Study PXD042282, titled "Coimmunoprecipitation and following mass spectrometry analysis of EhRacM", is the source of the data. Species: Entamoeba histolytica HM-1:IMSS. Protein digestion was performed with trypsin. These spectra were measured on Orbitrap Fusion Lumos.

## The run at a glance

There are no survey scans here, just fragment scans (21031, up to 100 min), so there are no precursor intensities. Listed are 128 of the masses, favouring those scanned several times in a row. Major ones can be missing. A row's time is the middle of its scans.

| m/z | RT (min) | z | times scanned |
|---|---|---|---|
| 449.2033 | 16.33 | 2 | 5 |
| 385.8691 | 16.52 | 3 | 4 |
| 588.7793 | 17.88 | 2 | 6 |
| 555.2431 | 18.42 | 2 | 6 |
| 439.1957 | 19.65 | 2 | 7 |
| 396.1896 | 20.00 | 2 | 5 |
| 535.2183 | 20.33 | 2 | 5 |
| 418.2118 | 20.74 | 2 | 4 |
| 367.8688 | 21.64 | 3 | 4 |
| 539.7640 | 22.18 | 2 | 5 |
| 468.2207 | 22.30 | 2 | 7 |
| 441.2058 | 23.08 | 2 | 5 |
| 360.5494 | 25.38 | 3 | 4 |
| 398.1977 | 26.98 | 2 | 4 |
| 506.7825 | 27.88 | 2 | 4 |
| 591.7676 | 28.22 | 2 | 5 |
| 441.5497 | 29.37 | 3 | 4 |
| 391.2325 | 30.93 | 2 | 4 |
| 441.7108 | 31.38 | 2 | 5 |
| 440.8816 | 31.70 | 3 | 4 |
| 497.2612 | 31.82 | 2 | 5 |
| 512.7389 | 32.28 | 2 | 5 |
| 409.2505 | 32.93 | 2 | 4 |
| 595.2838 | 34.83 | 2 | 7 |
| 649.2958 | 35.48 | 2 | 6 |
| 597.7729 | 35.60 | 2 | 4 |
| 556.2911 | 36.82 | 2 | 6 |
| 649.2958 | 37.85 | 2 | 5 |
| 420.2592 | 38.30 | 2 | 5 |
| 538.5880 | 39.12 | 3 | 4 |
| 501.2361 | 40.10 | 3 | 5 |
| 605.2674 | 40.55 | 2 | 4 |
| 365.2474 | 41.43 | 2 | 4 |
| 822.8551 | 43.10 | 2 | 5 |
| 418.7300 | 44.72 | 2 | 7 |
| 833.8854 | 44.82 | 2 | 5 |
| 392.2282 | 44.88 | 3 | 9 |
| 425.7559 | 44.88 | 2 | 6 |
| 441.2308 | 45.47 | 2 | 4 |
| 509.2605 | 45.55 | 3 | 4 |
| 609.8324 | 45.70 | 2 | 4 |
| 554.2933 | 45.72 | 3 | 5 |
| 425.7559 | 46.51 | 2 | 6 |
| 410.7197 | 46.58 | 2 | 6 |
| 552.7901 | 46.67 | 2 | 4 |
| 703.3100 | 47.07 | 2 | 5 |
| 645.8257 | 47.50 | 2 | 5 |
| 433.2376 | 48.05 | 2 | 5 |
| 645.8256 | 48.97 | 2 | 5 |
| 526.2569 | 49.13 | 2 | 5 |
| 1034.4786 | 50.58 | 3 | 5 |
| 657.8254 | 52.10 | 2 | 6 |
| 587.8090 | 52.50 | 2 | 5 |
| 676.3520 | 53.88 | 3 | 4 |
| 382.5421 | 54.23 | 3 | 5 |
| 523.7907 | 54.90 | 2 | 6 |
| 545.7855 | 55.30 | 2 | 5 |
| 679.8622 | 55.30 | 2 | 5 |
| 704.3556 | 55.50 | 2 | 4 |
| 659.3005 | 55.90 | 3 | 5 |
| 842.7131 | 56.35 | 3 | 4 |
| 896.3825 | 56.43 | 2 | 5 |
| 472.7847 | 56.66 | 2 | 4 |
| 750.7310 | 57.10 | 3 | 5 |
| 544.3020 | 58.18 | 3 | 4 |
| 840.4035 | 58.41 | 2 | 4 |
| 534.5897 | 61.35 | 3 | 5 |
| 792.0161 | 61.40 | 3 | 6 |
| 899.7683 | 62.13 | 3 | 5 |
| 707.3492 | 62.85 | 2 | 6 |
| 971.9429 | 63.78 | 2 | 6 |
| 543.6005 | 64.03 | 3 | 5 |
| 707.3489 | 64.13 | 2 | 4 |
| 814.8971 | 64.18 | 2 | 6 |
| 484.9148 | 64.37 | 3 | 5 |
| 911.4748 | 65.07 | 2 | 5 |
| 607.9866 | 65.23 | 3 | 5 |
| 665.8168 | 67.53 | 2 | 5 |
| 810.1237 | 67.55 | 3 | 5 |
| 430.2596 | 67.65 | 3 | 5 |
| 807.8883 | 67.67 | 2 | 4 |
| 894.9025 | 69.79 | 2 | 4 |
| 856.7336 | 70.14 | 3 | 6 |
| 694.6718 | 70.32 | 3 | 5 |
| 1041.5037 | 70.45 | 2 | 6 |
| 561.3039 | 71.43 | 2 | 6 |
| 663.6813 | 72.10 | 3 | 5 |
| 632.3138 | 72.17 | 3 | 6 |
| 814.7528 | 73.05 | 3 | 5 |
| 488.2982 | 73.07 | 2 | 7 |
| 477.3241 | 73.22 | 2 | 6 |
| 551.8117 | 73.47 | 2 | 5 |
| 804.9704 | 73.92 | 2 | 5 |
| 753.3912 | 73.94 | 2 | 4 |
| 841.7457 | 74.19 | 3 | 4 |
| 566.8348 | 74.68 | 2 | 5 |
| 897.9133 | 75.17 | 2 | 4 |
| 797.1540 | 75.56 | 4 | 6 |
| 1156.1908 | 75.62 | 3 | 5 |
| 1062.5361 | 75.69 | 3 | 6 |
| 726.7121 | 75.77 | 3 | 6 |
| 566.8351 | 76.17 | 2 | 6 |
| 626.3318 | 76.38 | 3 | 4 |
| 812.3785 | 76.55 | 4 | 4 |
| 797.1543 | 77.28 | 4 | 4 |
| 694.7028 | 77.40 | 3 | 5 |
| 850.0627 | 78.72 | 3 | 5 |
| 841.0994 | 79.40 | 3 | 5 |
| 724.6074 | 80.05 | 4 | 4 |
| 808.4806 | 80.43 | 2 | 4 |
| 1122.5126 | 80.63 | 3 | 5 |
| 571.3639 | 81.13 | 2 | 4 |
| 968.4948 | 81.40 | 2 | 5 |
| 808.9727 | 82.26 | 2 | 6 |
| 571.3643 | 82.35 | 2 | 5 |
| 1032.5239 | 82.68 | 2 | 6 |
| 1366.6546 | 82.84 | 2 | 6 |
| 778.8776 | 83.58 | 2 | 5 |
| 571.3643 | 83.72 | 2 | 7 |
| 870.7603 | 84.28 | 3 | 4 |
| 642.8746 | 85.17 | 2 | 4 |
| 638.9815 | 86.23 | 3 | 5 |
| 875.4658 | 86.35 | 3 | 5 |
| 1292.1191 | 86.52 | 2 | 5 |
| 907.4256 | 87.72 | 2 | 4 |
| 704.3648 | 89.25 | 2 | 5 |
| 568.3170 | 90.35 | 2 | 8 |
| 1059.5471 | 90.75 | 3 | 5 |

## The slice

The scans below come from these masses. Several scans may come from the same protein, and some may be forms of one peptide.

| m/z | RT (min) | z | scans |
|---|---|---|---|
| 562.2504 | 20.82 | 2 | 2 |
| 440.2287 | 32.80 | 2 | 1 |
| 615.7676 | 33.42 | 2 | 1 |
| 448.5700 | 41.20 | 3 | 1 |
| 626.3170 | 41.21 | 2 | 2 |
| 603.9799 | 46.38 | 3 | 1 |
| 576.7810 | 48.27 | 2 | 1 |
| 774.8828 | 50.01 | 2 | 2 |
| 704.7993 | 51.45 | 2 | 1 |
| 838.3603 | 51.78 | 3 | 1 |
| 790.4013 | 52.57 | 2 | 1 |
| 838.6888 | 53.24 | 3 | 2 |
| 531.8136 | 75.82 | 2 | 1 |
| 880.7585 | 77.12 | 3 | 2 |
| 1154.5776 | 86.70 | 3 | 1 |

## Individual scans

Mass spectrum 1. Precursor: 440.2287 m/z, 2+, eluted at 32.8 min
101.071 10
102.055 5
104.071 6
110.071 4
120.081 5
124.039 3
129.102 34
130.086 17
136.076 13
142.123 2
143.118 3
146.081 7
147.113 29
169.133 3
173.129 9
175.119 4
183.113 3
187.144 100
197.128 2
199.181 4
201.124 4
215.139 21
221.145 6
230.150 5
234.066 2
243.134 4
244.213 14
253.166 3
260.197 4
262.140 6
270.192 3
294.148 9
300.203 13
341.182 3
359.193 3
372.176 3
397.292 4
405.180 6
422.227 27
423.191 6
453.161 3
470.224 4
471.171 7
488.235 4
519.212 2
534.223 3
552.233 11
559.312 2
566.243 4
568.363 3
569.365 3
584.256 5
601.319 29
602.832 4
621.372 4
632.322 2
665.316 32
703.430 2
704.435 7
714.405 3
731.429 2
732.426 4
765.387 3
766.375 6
Fragment annotation:
102.055 imm. E
129.102 y1-H2O
130.086 y1-NH3
147.113 y1
187.144 a2
197.128 b2-H2O
215.139 b2
230.150 y2-CH4SO
243.134 LE internal
294.148 y2
359.193 y3-CH4SO
372.176 LEE internal
405.180 y3-H2O
423.191 y3
488.235 y4-CH4SO
519.212 LEEM[Oxidation] internal
534.223 y4-H2O
552.233 y4
601.319 y5-CH4SO
665.316 y5
714.405 y6-CH4SO
Interpretation: TLLEEM[Oxidation]K
P(correct): 99%
Alternatives: none
Source protein: BRO1 domain-containing protein (EHI_167710, C4M7Z2)

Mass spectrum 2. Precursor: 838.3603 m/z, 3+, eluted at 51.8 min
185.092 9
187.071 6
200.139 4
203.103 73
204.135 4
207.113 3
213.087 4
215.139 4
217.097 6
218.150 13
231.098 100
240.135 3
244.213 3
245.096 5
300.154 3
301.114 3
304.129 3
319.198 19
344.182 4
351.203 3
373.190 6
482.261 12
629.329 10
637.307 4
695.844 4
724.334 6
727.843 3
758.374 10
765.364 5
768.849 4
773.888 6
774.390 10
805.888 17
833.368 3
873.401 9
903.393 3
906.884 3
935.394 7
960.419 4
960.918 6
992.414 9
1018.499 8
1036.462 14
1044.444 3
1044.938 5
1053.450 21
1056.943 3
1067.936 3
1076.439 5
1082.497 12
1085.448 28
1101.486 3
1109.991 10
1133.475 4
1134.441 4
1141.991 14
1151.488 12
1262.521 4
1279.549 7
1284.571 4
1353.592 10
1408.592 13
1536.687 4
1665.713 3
Fragment annotation:
187.071 GE internal
200.139 y2-H2O
203.103 a2
213.087 b2-H2O
218.150 y2
231.098 b2
300.154 EIG internal
301.114 GEN internal
319.198 y3
344.182 b3
482.261 y4
629.329 y5
758.374 y6
768.849 y12²⁺
833.368 y13²⁺
873.401 y7
903.393 y15-CH4SO²⁺
906.884 y14²⁺
935.394 y15²⁺
960.419 y16-CH4SO²⁺
960.918 y16-CH4SO²⁺ iso1
992.414 y16²⁺
1036.462 y8
1053.450 y18-CH4SO²⁺
1056.943 y17²⁺
1076.439 y18-H2O²⁺
1085.448 y18²⁺
1109.991 y19-CH4SO²⁺
1133.475 y9-H2O
1141.991 y19²⁺
1151.488 y9
1262.521 y10-NH3
1279.549 y10
1408.592 y11
1536.687 y12
Interpretation: TEIGENGM[Oxidation]EKEQDYDEFYTAK
P(correct): 99%
Alternatives: none
Source protein: Myosin heavy chain (EHI_110180, C4LU72)

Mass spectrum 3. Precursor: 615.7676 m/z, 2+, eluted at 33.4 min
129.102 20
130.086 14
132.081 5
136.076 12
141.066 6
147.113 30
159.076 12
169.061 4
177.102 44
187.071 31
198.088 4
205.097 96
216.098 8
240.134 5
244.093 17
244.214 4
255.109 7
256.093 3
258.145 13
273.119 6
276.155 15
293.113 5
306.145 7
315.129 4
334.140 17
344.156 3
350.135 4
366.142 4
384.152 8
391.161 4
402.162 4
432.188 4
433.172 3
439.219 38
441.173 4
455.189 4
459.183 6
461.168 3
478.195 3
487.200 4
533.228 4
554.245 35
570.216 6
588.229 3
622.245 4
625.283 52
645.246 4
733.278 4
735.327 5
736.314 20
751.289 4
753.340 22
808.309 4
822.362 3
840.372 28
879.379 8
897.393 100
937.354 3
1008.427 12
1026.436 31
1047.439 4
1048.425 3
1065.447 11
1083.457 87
Fragment annotation:
129.102 y1-H2O
130.086 y1-NH3
136.076 imm. Y
147.113 y1
159.076 GE-CO internal
169.061 GE-H2O internal
177.102 a2
187.071 GE internal
198.088 SQ-H2O internal
205.097 b2
216.098 SQ internal
244.093 GEG internal
255.109 GSQ-H2O internal
258.145 y2-H2O
273.119 GSQ internal
276.155 y2
293.113 YE internal
306.145 a3
315.129 QAD internal
334.140 b3
344.156 GSQA internal
350.135 ADY internal
391.161 b4
402.162 EGSQ internal
439.219 y3
478.195 b5
533.228 y10-H2O²⁺
554.245 y4
625.283 y5
735.327 y6-H2O
736.314 y6-NH3
753.340 y6
822.362 y7-H2O
840.372 y7
879.379 y8-H2O
897.393 y8
1008.427 y9-H2O
1026.436 y9
1065.447 y10-H2O
1083.457 y10
Interpretation: FGEGSQADYEK
P(correct): 99%
Alternatives: none
Source protein: Myosin heavy chain (EHI_110180, C4LU72)

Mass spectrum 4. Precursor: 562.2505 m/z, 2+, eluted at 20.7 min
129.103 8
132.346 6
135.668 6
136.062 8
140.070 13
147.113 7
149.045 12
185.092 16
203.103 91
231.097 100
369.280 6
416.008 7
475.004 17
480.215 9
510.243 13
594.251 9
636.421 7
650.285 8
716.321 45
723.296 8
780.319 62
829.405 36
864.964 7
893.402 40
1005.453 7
Fragment annotation:
129.103 y1-H2O
147.113 y1
203.103 a2
231.097 b2
480.215 y4
594.251 y5
716.321 y7-CH4SO
723.296 y6
780.319 y7
829.405 y8-CH4SO
893.402 y8
Interpretation: TEIGENGM[Oxidation]EK
P(correct): 99%
Alternatives: none
Source protein: Myosin heavy chain (EHI_110180, C4LU72)

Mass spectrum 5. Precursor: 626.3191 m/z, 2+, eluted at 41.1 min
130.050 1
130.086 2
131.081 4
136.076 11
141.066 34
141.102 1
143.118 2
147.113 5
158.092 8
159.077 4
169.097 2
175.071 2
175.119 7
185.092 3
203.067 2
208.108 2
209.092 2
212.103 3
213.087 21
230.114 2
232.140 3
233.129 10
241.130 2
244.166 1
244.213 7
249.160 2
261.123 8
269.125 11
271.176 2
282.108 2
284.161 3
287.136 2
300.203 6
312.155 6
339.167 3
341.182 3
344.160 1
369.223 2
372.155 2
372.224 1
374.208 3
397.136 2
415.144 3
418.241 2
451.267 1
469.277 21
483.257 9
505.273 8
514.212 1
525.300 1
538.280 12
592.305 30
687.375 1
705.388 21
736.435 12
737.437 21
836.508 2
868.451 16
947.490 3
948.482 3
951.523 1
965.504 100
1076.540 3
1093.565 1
Fragment annotation:
131.081 a2
136.076 imm. Y
141.066 b2-H2O
158.092 y1-NH3
159.077 b2
175.071 SS internal
175.119 y1
212.103 TQ-H2O internal
230.114 TQ internal
232.140 y2
233.129 PY-CO internal
261.123 PY internal
269.125 b3-H2O
287.136 b3
374.208 PYL internal
418.241 y4
483.257 y9²⁺
505.273 y5
538.280 y10-H2O²⁺
592.305 y6
687.375 y7-H2O
705.388 y7
868.451 y8
947.490 y9-H2O
948.482 y9-NH3
965.504 y9
1076.540 y10-NH3
1093.565 y10
Interpretation: GTQPYLSSSVGR
P(correct): 99%
Alternatives: none
Source protein: BRO1 domain-containing protein (EHI_167710, C4M7Z2)
Apparently also in the isolation window: DSPDVPAVPPQK, 2+, precursor 625.32. Ions: y1 147.113, b2 203.067, y3 372.224, b4 415.144, y4 469.277, b5 514.212, y7 736.435

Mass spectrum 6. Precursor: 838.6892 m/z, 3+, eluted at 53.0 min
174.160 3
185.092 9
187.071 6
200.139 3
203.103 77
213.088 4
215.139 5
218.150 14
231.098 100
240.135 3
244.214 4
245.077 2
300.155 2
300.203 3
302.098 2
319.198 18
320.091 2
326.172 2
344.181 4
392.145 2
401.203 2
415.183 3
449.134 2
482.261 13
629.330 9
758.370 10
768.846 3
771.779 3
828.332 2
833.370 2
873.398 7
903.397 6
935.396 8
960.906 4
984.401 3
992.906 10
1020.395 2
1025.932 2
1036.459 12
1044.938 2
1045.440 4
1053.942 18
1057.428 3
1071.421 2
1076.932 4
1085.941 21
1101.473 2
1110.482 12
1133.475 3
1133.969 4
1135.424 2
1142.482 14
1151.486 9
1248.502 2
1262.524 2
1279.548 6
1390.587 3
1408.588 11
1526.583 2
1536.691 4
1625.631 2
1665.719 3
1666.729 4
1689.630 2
Relative to scan 2, the neutral mass is about 0.99 Da heavier. Recurring here: scan 2's y8, y9, y10, y11, y12, y12²⁺, y13²⁺ and y15²⁺. Moved by the same mass, divided by the ion's charge: scan 2's y16²⁺ to 992.906, y17²⁺ to 1057.428, y18²⁺ to 1085.941, y19²⁺ to 1142.482.
Fragment annotation:
187.071 GE internal
200.139 y2-H2O
203.103 a2
213.088 b2-H2O
218.150 y2
231.098 b2
245.077 EN[Deamidated] internal
300.155 EIG internal
302.098 GEN[Deamidated] internal
319.198 y3
320.091 N[Deamidated]GM[Oxidation] internal
326.172 b3-H2O
344.181 b3
392.145 DEF internal
401.203 b4
415.183 IGEN[Deamidated] internal
449.134 EN[Deamidated]GM[Oxidation] internal
482.261 y4
629.330 y5
758.370 y6
768.846 y12²⁺
833.370 y13²⁺
873.398 y7
903.397 y15-CH4SO²⁺
935.396 y15²⁺
960.906 y16-CH4SO²⁺
984.401 y16-NH3²⁺
992.906 y16²⁺
1036.459 y8
1053.942 y18-CH4SO²⁺
1057.428 y17²⁺
1076.932 y18-H2O²⁺
1085.941 y18²⁺
1110.482 y19-CH4SO²⁺
1133.475 y9-H2O
1133.969 y19-NH3²⁺
1142.482 y19²⁺
1151.486 y9
1262.524 y10-NH3
1279.548 y10
1390.587 y11-H2O
1408.588 y11
1536.691 y12
1665.719 y13
1666.729 y13 iso1
Interpretation: TEIGEN[Deamidated]GM[Oxidation]EKEQDYDEFYTAK
P(correct): 99%
Alternatives: none
Source protein: Myosin heavy chain (EHI_110180, C4LU72)

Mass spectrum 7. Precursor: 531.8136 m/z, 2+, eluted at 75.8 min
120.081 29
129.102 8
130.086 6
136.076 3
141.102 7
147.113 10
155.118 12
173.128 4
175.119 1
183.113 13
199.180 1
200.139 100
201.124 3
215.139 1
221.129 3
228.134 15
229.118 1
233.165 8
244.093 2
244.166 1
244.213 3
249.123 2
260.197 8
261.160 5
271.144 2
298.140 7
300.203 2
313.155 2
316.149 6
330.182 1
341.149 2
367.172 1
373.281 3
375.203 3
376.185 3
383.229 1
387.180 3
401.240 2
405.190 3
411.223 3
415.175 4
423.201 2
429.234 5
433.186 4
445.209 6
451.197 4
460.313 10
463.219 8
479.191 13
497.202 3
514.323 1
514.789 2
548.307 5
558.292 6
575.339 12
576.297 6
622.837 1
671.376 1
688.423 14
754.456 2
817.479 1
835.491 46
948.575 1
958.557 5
Fragment annotation:
120.081 imm. F
129.102 y1-H2O
130.086 y1-NH3
147.113 y1
173.128 SL-CO internal
183.113 SL-H2O internal
200.139 a2
201.124 SL internal
228.134 b2
229.118 ID internal
233.165 IF-CO internal
260.197 y2
261.160 IF internal
298.140 IDS-H2O internal
316.149 IDS internal
373.281 y3
375.203 b3
376.185 FID internal
429.234 IDSL internal
460.313 y4
463.219 FIDS internal
575.339 y5
688.423 y6
817.479 y7-H2O
835.491 y7
948.575 y8
Interpretation: NIFIDSLIK
P(correct): 99%
Alternatives: none
Source protein: BRO1 domain-containing protein (EHI_167710, C4M7Z2)

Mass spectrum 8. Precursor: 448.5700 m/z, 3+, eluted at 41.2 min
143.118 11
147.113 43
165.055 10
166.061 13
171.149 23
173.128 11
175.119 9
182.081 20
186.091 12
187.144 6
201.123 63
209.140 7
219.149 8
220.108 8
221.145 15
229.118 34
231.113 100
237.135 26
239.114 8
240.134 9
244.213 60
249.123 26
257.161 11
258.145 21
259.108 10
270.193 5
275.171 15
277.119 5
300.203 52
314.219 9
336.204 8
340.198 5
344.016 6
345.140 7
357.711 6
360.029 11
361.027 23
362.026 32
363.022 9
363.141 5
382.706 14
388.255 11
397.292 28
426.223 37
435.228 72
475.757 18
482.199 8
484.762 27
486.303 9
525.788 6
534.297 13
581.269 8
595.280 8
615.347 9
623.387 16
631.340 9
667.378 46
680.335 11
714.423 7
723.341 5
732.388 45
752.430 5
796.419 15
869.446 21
Fragment annotation:
147.113 y1
249.123 a2
257.161 y2-H2O
258.145 y2-NH3
259.108 b2-H2O
275.171 y2
277.119 b2
336.204 VVH internal
345.140 TNE internal
388.255 y3
426.223 y7-H2O²⁺
435.228 y7²⁺
475.757 y8-H2O²⁺
482.199 HTNE internal
484.762 y8²⁺
525.788 y9-NH3²⁺
534.297 y9²⁺
631.340 y5
732.388 y6
869.446 y7
Interpretation: EFVVHTNEIQK
P(correct): 99%
Alternatives: none
Source protein: BRO1 domain-containing protein (EHI_167710, C4M7Z2)

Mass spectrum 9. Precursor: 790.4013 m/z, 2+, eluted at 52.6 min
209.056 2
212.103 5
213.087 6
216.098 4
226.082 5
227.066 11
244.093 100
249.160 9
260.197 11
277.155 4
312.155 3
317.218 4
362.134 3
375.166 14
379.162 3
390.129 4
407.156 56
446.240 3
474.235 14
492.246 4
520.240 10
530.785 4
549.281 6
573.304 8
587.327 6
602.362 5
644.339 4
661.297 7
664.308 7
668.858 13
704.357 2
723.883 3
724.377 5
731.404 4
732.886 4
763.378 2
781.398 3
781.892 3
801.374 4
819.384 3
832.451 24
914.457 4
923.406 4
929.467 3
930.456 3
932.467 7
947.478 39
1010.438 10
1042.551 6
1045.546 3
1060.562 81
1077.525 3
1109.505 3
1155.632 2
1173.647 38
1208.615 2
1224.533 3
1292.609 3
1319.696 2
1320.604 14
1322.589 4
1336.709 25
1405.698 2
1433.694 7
Fragment annotation:
216.098 a2
226.082 b2-H2O
227.066 b2-NH3
244.093 b2
249.160 YI-CO internal
260.197 y2
277.155 YI internal
379.162 a3
390.129 b3-NH3
407.156 b3
492.246 a4
520.240 b4
530.785 y9²⁺
587.327 y10²⁺
602.362 y5
668.858 y11²⁺
723.883 y12-H2O²⁺
724.377 y12-NH3²⁺
731.404 y6
732.886 y12²⁺
781.398 precursor-H2O²⁺
781.892 precursor-NH3²⁺
832.451 y7
929.467 y8-H2O
930.456 y8-NH3
947.478 y8
1042.551 y9-H2O
1060.562 y9
1155.632 y10-H2O
1173.647 y10
1292.609 a11
1320.604 b11
1336.709 y11
1405.698 a12
1433.694 b12
Interpretation: DQYILDTERGELK
P(correct): 99%
Alternatives: none
Source protein: Myosin heavy chain (EHI_110180, C4LU72)

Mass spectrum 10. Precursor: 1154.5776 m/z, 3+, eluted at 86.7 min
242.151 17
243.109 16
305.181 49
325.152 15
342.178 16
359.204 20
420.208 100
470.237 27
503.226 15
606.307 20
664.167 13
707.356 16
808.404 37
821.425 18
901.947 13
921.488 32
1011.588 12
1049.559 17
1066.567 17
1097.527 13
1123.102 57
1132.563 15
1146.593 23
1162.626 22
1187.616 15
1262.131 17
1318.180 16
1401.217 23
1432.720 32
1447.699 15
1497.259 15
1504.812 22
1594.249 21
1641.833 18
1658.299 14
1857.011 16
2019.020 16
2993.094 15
Fragment annotation:
242.151 QI internal
243.109 NQ internal
305.181 y3
325.152 b3-NH3
342.178 b3
420.208 y4
470.237 b4
503.226 LM[Oxidation]NQ internal
606.307 y6
707.356 y7
808.404 y8
821.425 y15²⁺
921.488 y9
1049.559 y10
1066.567 y19²⁺
1162.626 y11
1187.616 y21²⁺
1262.131 b21-H2O²⁺
1432.720 y25²⁺
1641.833 y15
1658.299 b29²⁺
2019.020 y18
Interpretation: NLNQQTELM[Oxidation]NQIYTLHNDILQITTSVN[Deamidated]GTK
P(correct): 99%
Alternatives: none
Source protein: BRO1 domain-containing protein (EHI_167710, C4M7Z2)

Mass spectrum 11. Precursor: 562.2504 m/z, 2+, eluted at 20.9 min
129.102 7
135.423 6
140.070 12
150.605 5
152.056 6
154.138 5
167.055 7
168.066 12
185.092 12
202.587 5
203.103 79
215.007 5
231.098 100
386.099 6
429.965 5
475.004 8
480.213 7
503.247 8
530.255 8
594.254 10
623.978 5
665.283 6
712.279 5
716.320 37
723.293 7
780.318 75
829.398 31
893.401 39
Same precursor as scan 4 and at about the same time. Shared peaks include that scan's b2, y4, y5, y6, y7 and y8.
Fragment annotation:
129.102 y1-H2O
203.103 a2
231.098 b2
480.213 y4
530.255 y5-CH4SO
594.254 y5
716.320 y7-CH4SO
723.293 y6
780.318 y7
893.401 y8
Interpretation: TEIGENGM[Oxidation]EK
P(correct): 99%
Alternatives: none
Source protein: Myosin heavy chain (EHI_110180, C4LU72)

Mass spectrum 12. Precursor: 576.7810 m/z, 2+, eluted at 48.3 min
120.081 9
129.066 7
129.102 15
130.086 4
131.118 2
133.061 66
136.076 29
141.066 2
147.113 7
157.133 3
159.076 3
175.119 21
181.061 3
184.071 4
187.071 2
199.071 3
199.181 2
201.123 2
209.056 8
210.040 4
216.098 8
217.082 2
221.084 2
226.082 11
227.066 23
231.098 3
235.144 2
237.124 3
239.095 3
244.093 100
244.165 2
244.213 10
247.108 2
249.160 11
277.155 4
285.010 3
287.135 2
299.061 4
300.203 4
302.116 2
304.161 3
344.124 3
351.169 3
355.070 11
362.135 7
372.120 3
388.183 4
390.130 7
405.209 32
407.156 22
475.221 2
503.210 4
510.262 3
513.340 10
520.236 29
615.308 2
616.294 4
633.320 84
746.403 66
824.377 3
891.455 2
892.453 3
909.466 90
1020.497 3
Relative to scan 9, the neutral mass is about 427.24 Da lighter. Shared peaks include that scan's b2, b3 and b4. Shifted by that mass: that scan's y5 to 175.119 (y1 here), y6 to 304.161 (y2 here), y7 to 405.209 (y3 here), y10 to 746.403 (y6 here), y11 to 909.466 (y7 here).
Fragment annotation:
136.076 imm. Y
175.119 y1
199.071 DT-H2O internal
216.098 a2
217.082 DT internal
226.082 b2-H2O
227.066 b2-NH3
231.098 TE internal
244.093 b2
249.160 YI-CO internal
277.155 YI internal
287.135 y2-NH3
304.161 y2
388.183 y3-NH3
390.130 b3-NH3
405.209 y3
407.156 b3
503.210 b4-NH3
510.262 y8-H2O²⁺
520.236 b4
615.308 b5-H2O
616.294 b5-NH3
633.320 b5
746.403 y6
891.455 y7-H2O
909.466 y7
1020.497 y8-NH3
Interpretation: DQYILDTER
P(correct): 99%
Alternatives: none
Source protein: Myosin heavy chain (EHI_110180, C4LU72)

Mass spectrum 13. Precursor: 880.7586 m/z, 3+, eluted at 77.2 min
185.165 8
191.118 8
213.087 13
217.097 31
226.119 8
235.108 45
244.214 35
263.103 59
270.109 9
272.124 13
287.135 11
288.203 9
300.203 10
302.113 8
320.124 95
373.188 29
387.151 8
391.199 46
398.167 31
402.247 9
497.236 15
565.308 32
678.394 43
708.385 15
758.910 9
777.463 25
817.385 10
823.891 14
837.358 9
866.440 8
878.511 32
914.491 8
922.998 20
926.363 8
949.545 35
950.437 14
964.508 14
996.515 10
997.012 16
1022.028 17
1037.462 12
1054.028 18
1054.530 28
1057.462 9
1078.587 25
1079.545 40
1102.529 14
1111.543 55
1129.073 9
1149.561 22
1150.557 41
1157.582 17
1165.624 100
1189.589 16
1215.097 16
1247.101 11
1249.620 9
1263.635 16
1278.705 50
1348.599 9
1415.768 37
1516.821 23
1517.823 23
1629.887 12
Fragment annotation:
235.108 a2
263.103 b2
272.124 DGV internal
288.203 y2
302.113 b3-H2O
320.124 b3
387.151 DGVD internal
391.199 LYN internal
402.247 y3
565.308 y4
678.394 y5
708.385 y12²⁺
758.910 y13²⁺
777.463 y6
837.358 b15-H2O²⁺
878.511 y7
914.491 y16-NH3²⁺
922.998 y16²⁺
949.545 y8
996.515 y17²⁺
997.012 y17²⁺ iso1
1022.028 y18-CH4SO²⁺
1054.028 y18²⁺
1054.530 y18²⁺ iso1
1078.587 y9
1079.545 y19-CH4SO²⁺
1102.529 y19-H2O²⁺
1111.543 y19²⁺
1157.582 y21-CH4SO²⁺
1165.624 y10
1189.589 y21²⁺
1215.097 y22-CH4SO²⁺
1247.101 y22²⁺
1278.705 y11
1415.768 y12
1516.821 y13
1517.823 y13 iso1
1629.887 y14
Interpretation: FDGVDDM[Oxidation]SQLTHLSEATVLYNLR
P(correct): 99%
Alternatives: none
Source protein: Myosin heavy chain (EHI_110180, C4LU72)

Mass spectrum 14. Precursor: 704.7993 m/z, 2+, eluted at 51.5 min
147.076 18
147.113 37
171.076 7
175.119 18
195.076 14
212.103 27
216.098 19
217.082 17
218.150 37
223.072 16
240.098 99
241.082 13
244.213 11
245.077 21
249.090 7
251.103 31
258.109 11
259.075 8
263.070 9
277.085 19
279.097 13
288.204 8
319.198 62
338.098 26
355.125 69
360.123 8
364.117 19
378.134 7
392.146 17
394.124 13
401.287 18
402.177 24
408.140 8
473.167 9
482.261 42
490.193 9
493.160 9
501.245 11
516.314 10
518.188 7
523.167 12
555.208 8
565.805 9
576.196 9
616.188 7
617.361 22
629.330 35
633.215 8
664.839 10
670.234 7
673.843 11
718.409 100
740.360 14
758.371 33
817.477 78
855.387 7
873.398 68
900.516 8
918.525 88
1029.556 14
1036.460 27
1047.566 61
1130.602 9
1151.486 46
Relative to scan 2, this peptide measures about 1104.48 Da lighter. Recurring here: that scan's y2, y3, y4, y5, y6, y7, y8 and y9.
Fragment annotation:
147.113 y1
217.082 DE-CO internal
218.150 y2
240.098 b2-H2O
241.082 b2-NH3
245.077 DE internal
251.103 DY-CO internal
258.109 b2
279.097 DY internal
319.198 y3
355.125 b3-H2O
392.146 DEF internal
394.124 DYD internal
408.140 YDE internal
482.261 y4
518.188 b4-H2O
523.167 DYDE internal
555.208 YDEF internal
629.330 y5
633.215 b5-H2O
740.360 y6-H2O
758.371 y6
855.387 y7-H2O
873.398 y7
1036.460 y8
1151.486 y9
Interpretation: EQDYDEFYTAK
P(correct): 99%
Alternatives: none
Source protein: Myosin heavy chain (EHI_110180, C4LU72)

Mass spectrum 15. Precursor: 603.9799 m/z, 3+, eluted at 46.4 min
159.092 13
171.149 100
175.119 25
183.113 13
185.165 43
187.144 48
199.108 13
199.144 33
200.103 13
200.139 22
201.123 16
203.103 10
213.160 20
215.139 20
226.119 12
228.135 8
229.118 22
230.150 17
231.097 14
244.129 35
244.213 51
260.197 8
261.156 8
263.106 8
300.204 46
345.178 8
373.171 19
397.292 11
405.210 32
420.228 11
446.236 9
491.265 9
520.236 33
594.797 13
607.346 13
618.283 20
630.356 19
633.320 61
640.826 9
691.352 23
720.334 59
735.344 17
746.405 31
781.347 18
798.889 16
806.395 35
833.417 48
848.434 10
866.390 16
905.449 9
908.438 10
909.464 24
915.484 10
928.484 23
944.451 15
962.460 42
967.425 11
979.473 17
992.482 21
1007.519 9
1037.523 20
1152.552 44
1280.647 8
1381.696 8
Compared with scan 12, the neutral mass is about 657.37 Da heavier. Recurring here: scan 12's y1, y3, y6 and y7.
Fragment annotation:
171.149 a2
175.119 y1
199.144 b2
345.178 TKD internal
405.210 y3
446.236 y7-H2O²⁺
520.236 y4
633.320 y5
640.826 y10²⁺
691.352 y11²⁺
746.405 y6
806.395 y13²⁺
909.464 y7
1037.523 y8
1152.552 y9
1280.647 y10
1381.696 y11
Interpretation: VVTETKDQYILDTER
P(correct): 99%
Alternatives: none
Source protein: Myosin heavy chain (EHI_110180, C4LU72)

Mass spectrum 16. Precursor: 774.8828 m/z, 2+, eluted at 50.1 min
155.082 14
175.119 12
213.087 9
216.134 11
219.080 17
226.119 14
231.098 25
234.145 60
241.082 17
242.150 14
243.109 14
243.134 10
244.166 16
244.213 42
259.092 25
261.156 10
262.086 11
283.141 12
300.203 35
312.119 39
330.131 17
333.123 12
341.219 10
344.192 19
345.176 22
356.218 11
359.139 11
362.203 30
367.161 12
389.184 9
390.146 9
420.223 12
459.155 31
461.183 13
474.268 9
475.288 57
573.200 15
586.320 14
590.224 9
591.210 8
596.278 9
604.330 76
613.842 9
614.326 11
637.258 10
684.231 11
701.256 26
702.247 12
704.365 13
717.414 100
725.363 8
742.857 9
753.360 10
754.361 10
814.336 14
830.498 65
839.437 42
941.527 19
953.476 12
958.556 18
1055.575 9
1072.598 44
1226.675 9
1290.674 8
Fragment annotation:
216.134 y2-H2O
219.080 AM[Oxidation] internal
231.098 a2
234.145 y2
241.082 b2-H2O
242.150 QI internal
243.109 NQ internal
243.134 IE internal
259.092 b2
262.086 M[Oxidation]N internal
312.119 b3-H2O
330.131 b3
333.123 AM[Oxidation]N internal
344.192 y3-H2O
345.176 y3-NH3
356.218 IIE internal
362.203 y3
390.146 M[Oxidation]NQ internal
459.155 b4-H2O
461.183 AM[Oxidation]NQ internal
475.288 y4
573.200 b5-H2O
586.320 y5-H2O
591.210 b5
604.330 y5
701.256 b6-H2O
702.247 b6-NH3
717.414 y6
814.336 b7-H2O
830.498 y7
941.527 y8-NH3
958.556 y8
1055.575 y9-NH3
1072.598 y9
1226.675 y11-CH4SO
1290.674 y11
Interpretation: EEAM[Oxidation]NQIIELQSK
P(correct): 99%
Alternatives: none
Source protein: BRO1 domain-containing protein (EHI_167710, C4M7Z2)

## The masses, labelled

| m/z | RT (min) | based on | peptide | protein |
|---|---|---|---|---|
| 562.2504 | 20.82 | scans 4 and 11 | TEIGENGM[Oxidation]EK | Myosin heavy chain (C4LU72) |
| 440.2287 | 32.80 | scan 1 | TLLEEM[Oxidation]K | BRO1 domain-containing protein (C4M7Z2) |
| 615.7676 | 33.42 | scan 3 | FGEGSQADYEK | Myosin heavy chain (C4LU72) |
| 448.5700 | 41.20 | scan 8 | EFVVHTNEIQK | BRO1 domain-containing protein (C4M7Z2) |
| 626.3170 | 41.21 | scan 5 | GTQPYLSSSVGR | BRO1 domain-containing protein (C4M7Z2) |
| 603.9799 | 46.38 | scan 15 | VVTETKDQYILDTER | Myosin heavy chain (C4LU72) |
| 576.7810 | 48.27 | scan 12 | DQYILDTER | Myosin heavy chain (C4LU72) |
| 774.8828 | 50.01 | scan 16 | EEAM[Oxidation]NQIIELQSK | BRO1 domain-containing protein (C4M7Z2) |
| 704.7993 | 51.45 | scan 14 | EQDYDEFYTAK | Myosin heavy chain (C4LU72) |
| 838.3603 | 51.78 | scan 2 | TEIGENGM[Oxidation]EKEQDYDEFYTAK | Myosin heavy chain (C4LU72) |
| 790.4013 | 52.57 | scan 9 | DQYILDTERGELK | Myosin heavy chain (C4LU72) |
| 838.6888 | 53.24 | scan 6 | TEIGEN[Deamidated]GM[Oxidation]EKEQDYDEFYTAK | Myosin heavy chain (C4LU72) |
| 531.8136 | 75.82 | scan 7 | NIFIDSLIK | BRO1 domain-containing protein (C4M7Z2) |
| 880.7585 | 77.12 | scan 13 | FDGVDDM[Oxidation]SQLTHLSEATVLYNLR | Myosin heavy chain (C4LU72) |
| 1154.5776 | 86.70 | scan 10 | NLNQQTELM[Oxidation]NQIYTLHNDILQITTSVN[Deamidated]GTK | BRO1 domain-containing protein (C4M7Z2) |

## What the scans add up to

- Scans 1, 5, 7, 8, 10 and 16: 6 peptides of BRO1 domain-containing protein (EHI_167710, C4M7Z2). These scans cover residues 534-546, 550-556, 562-611 and 874-885 of its 919 residues.
- Scans 2, 3, 4, 6, 9, 11, 12, 13, 14 and 15: 8 peptides of Myosin heavy chain (EHI_110180, C4LU72). These scans cover residues 5-15, 46-85 and 99-121 of its 2151 residues.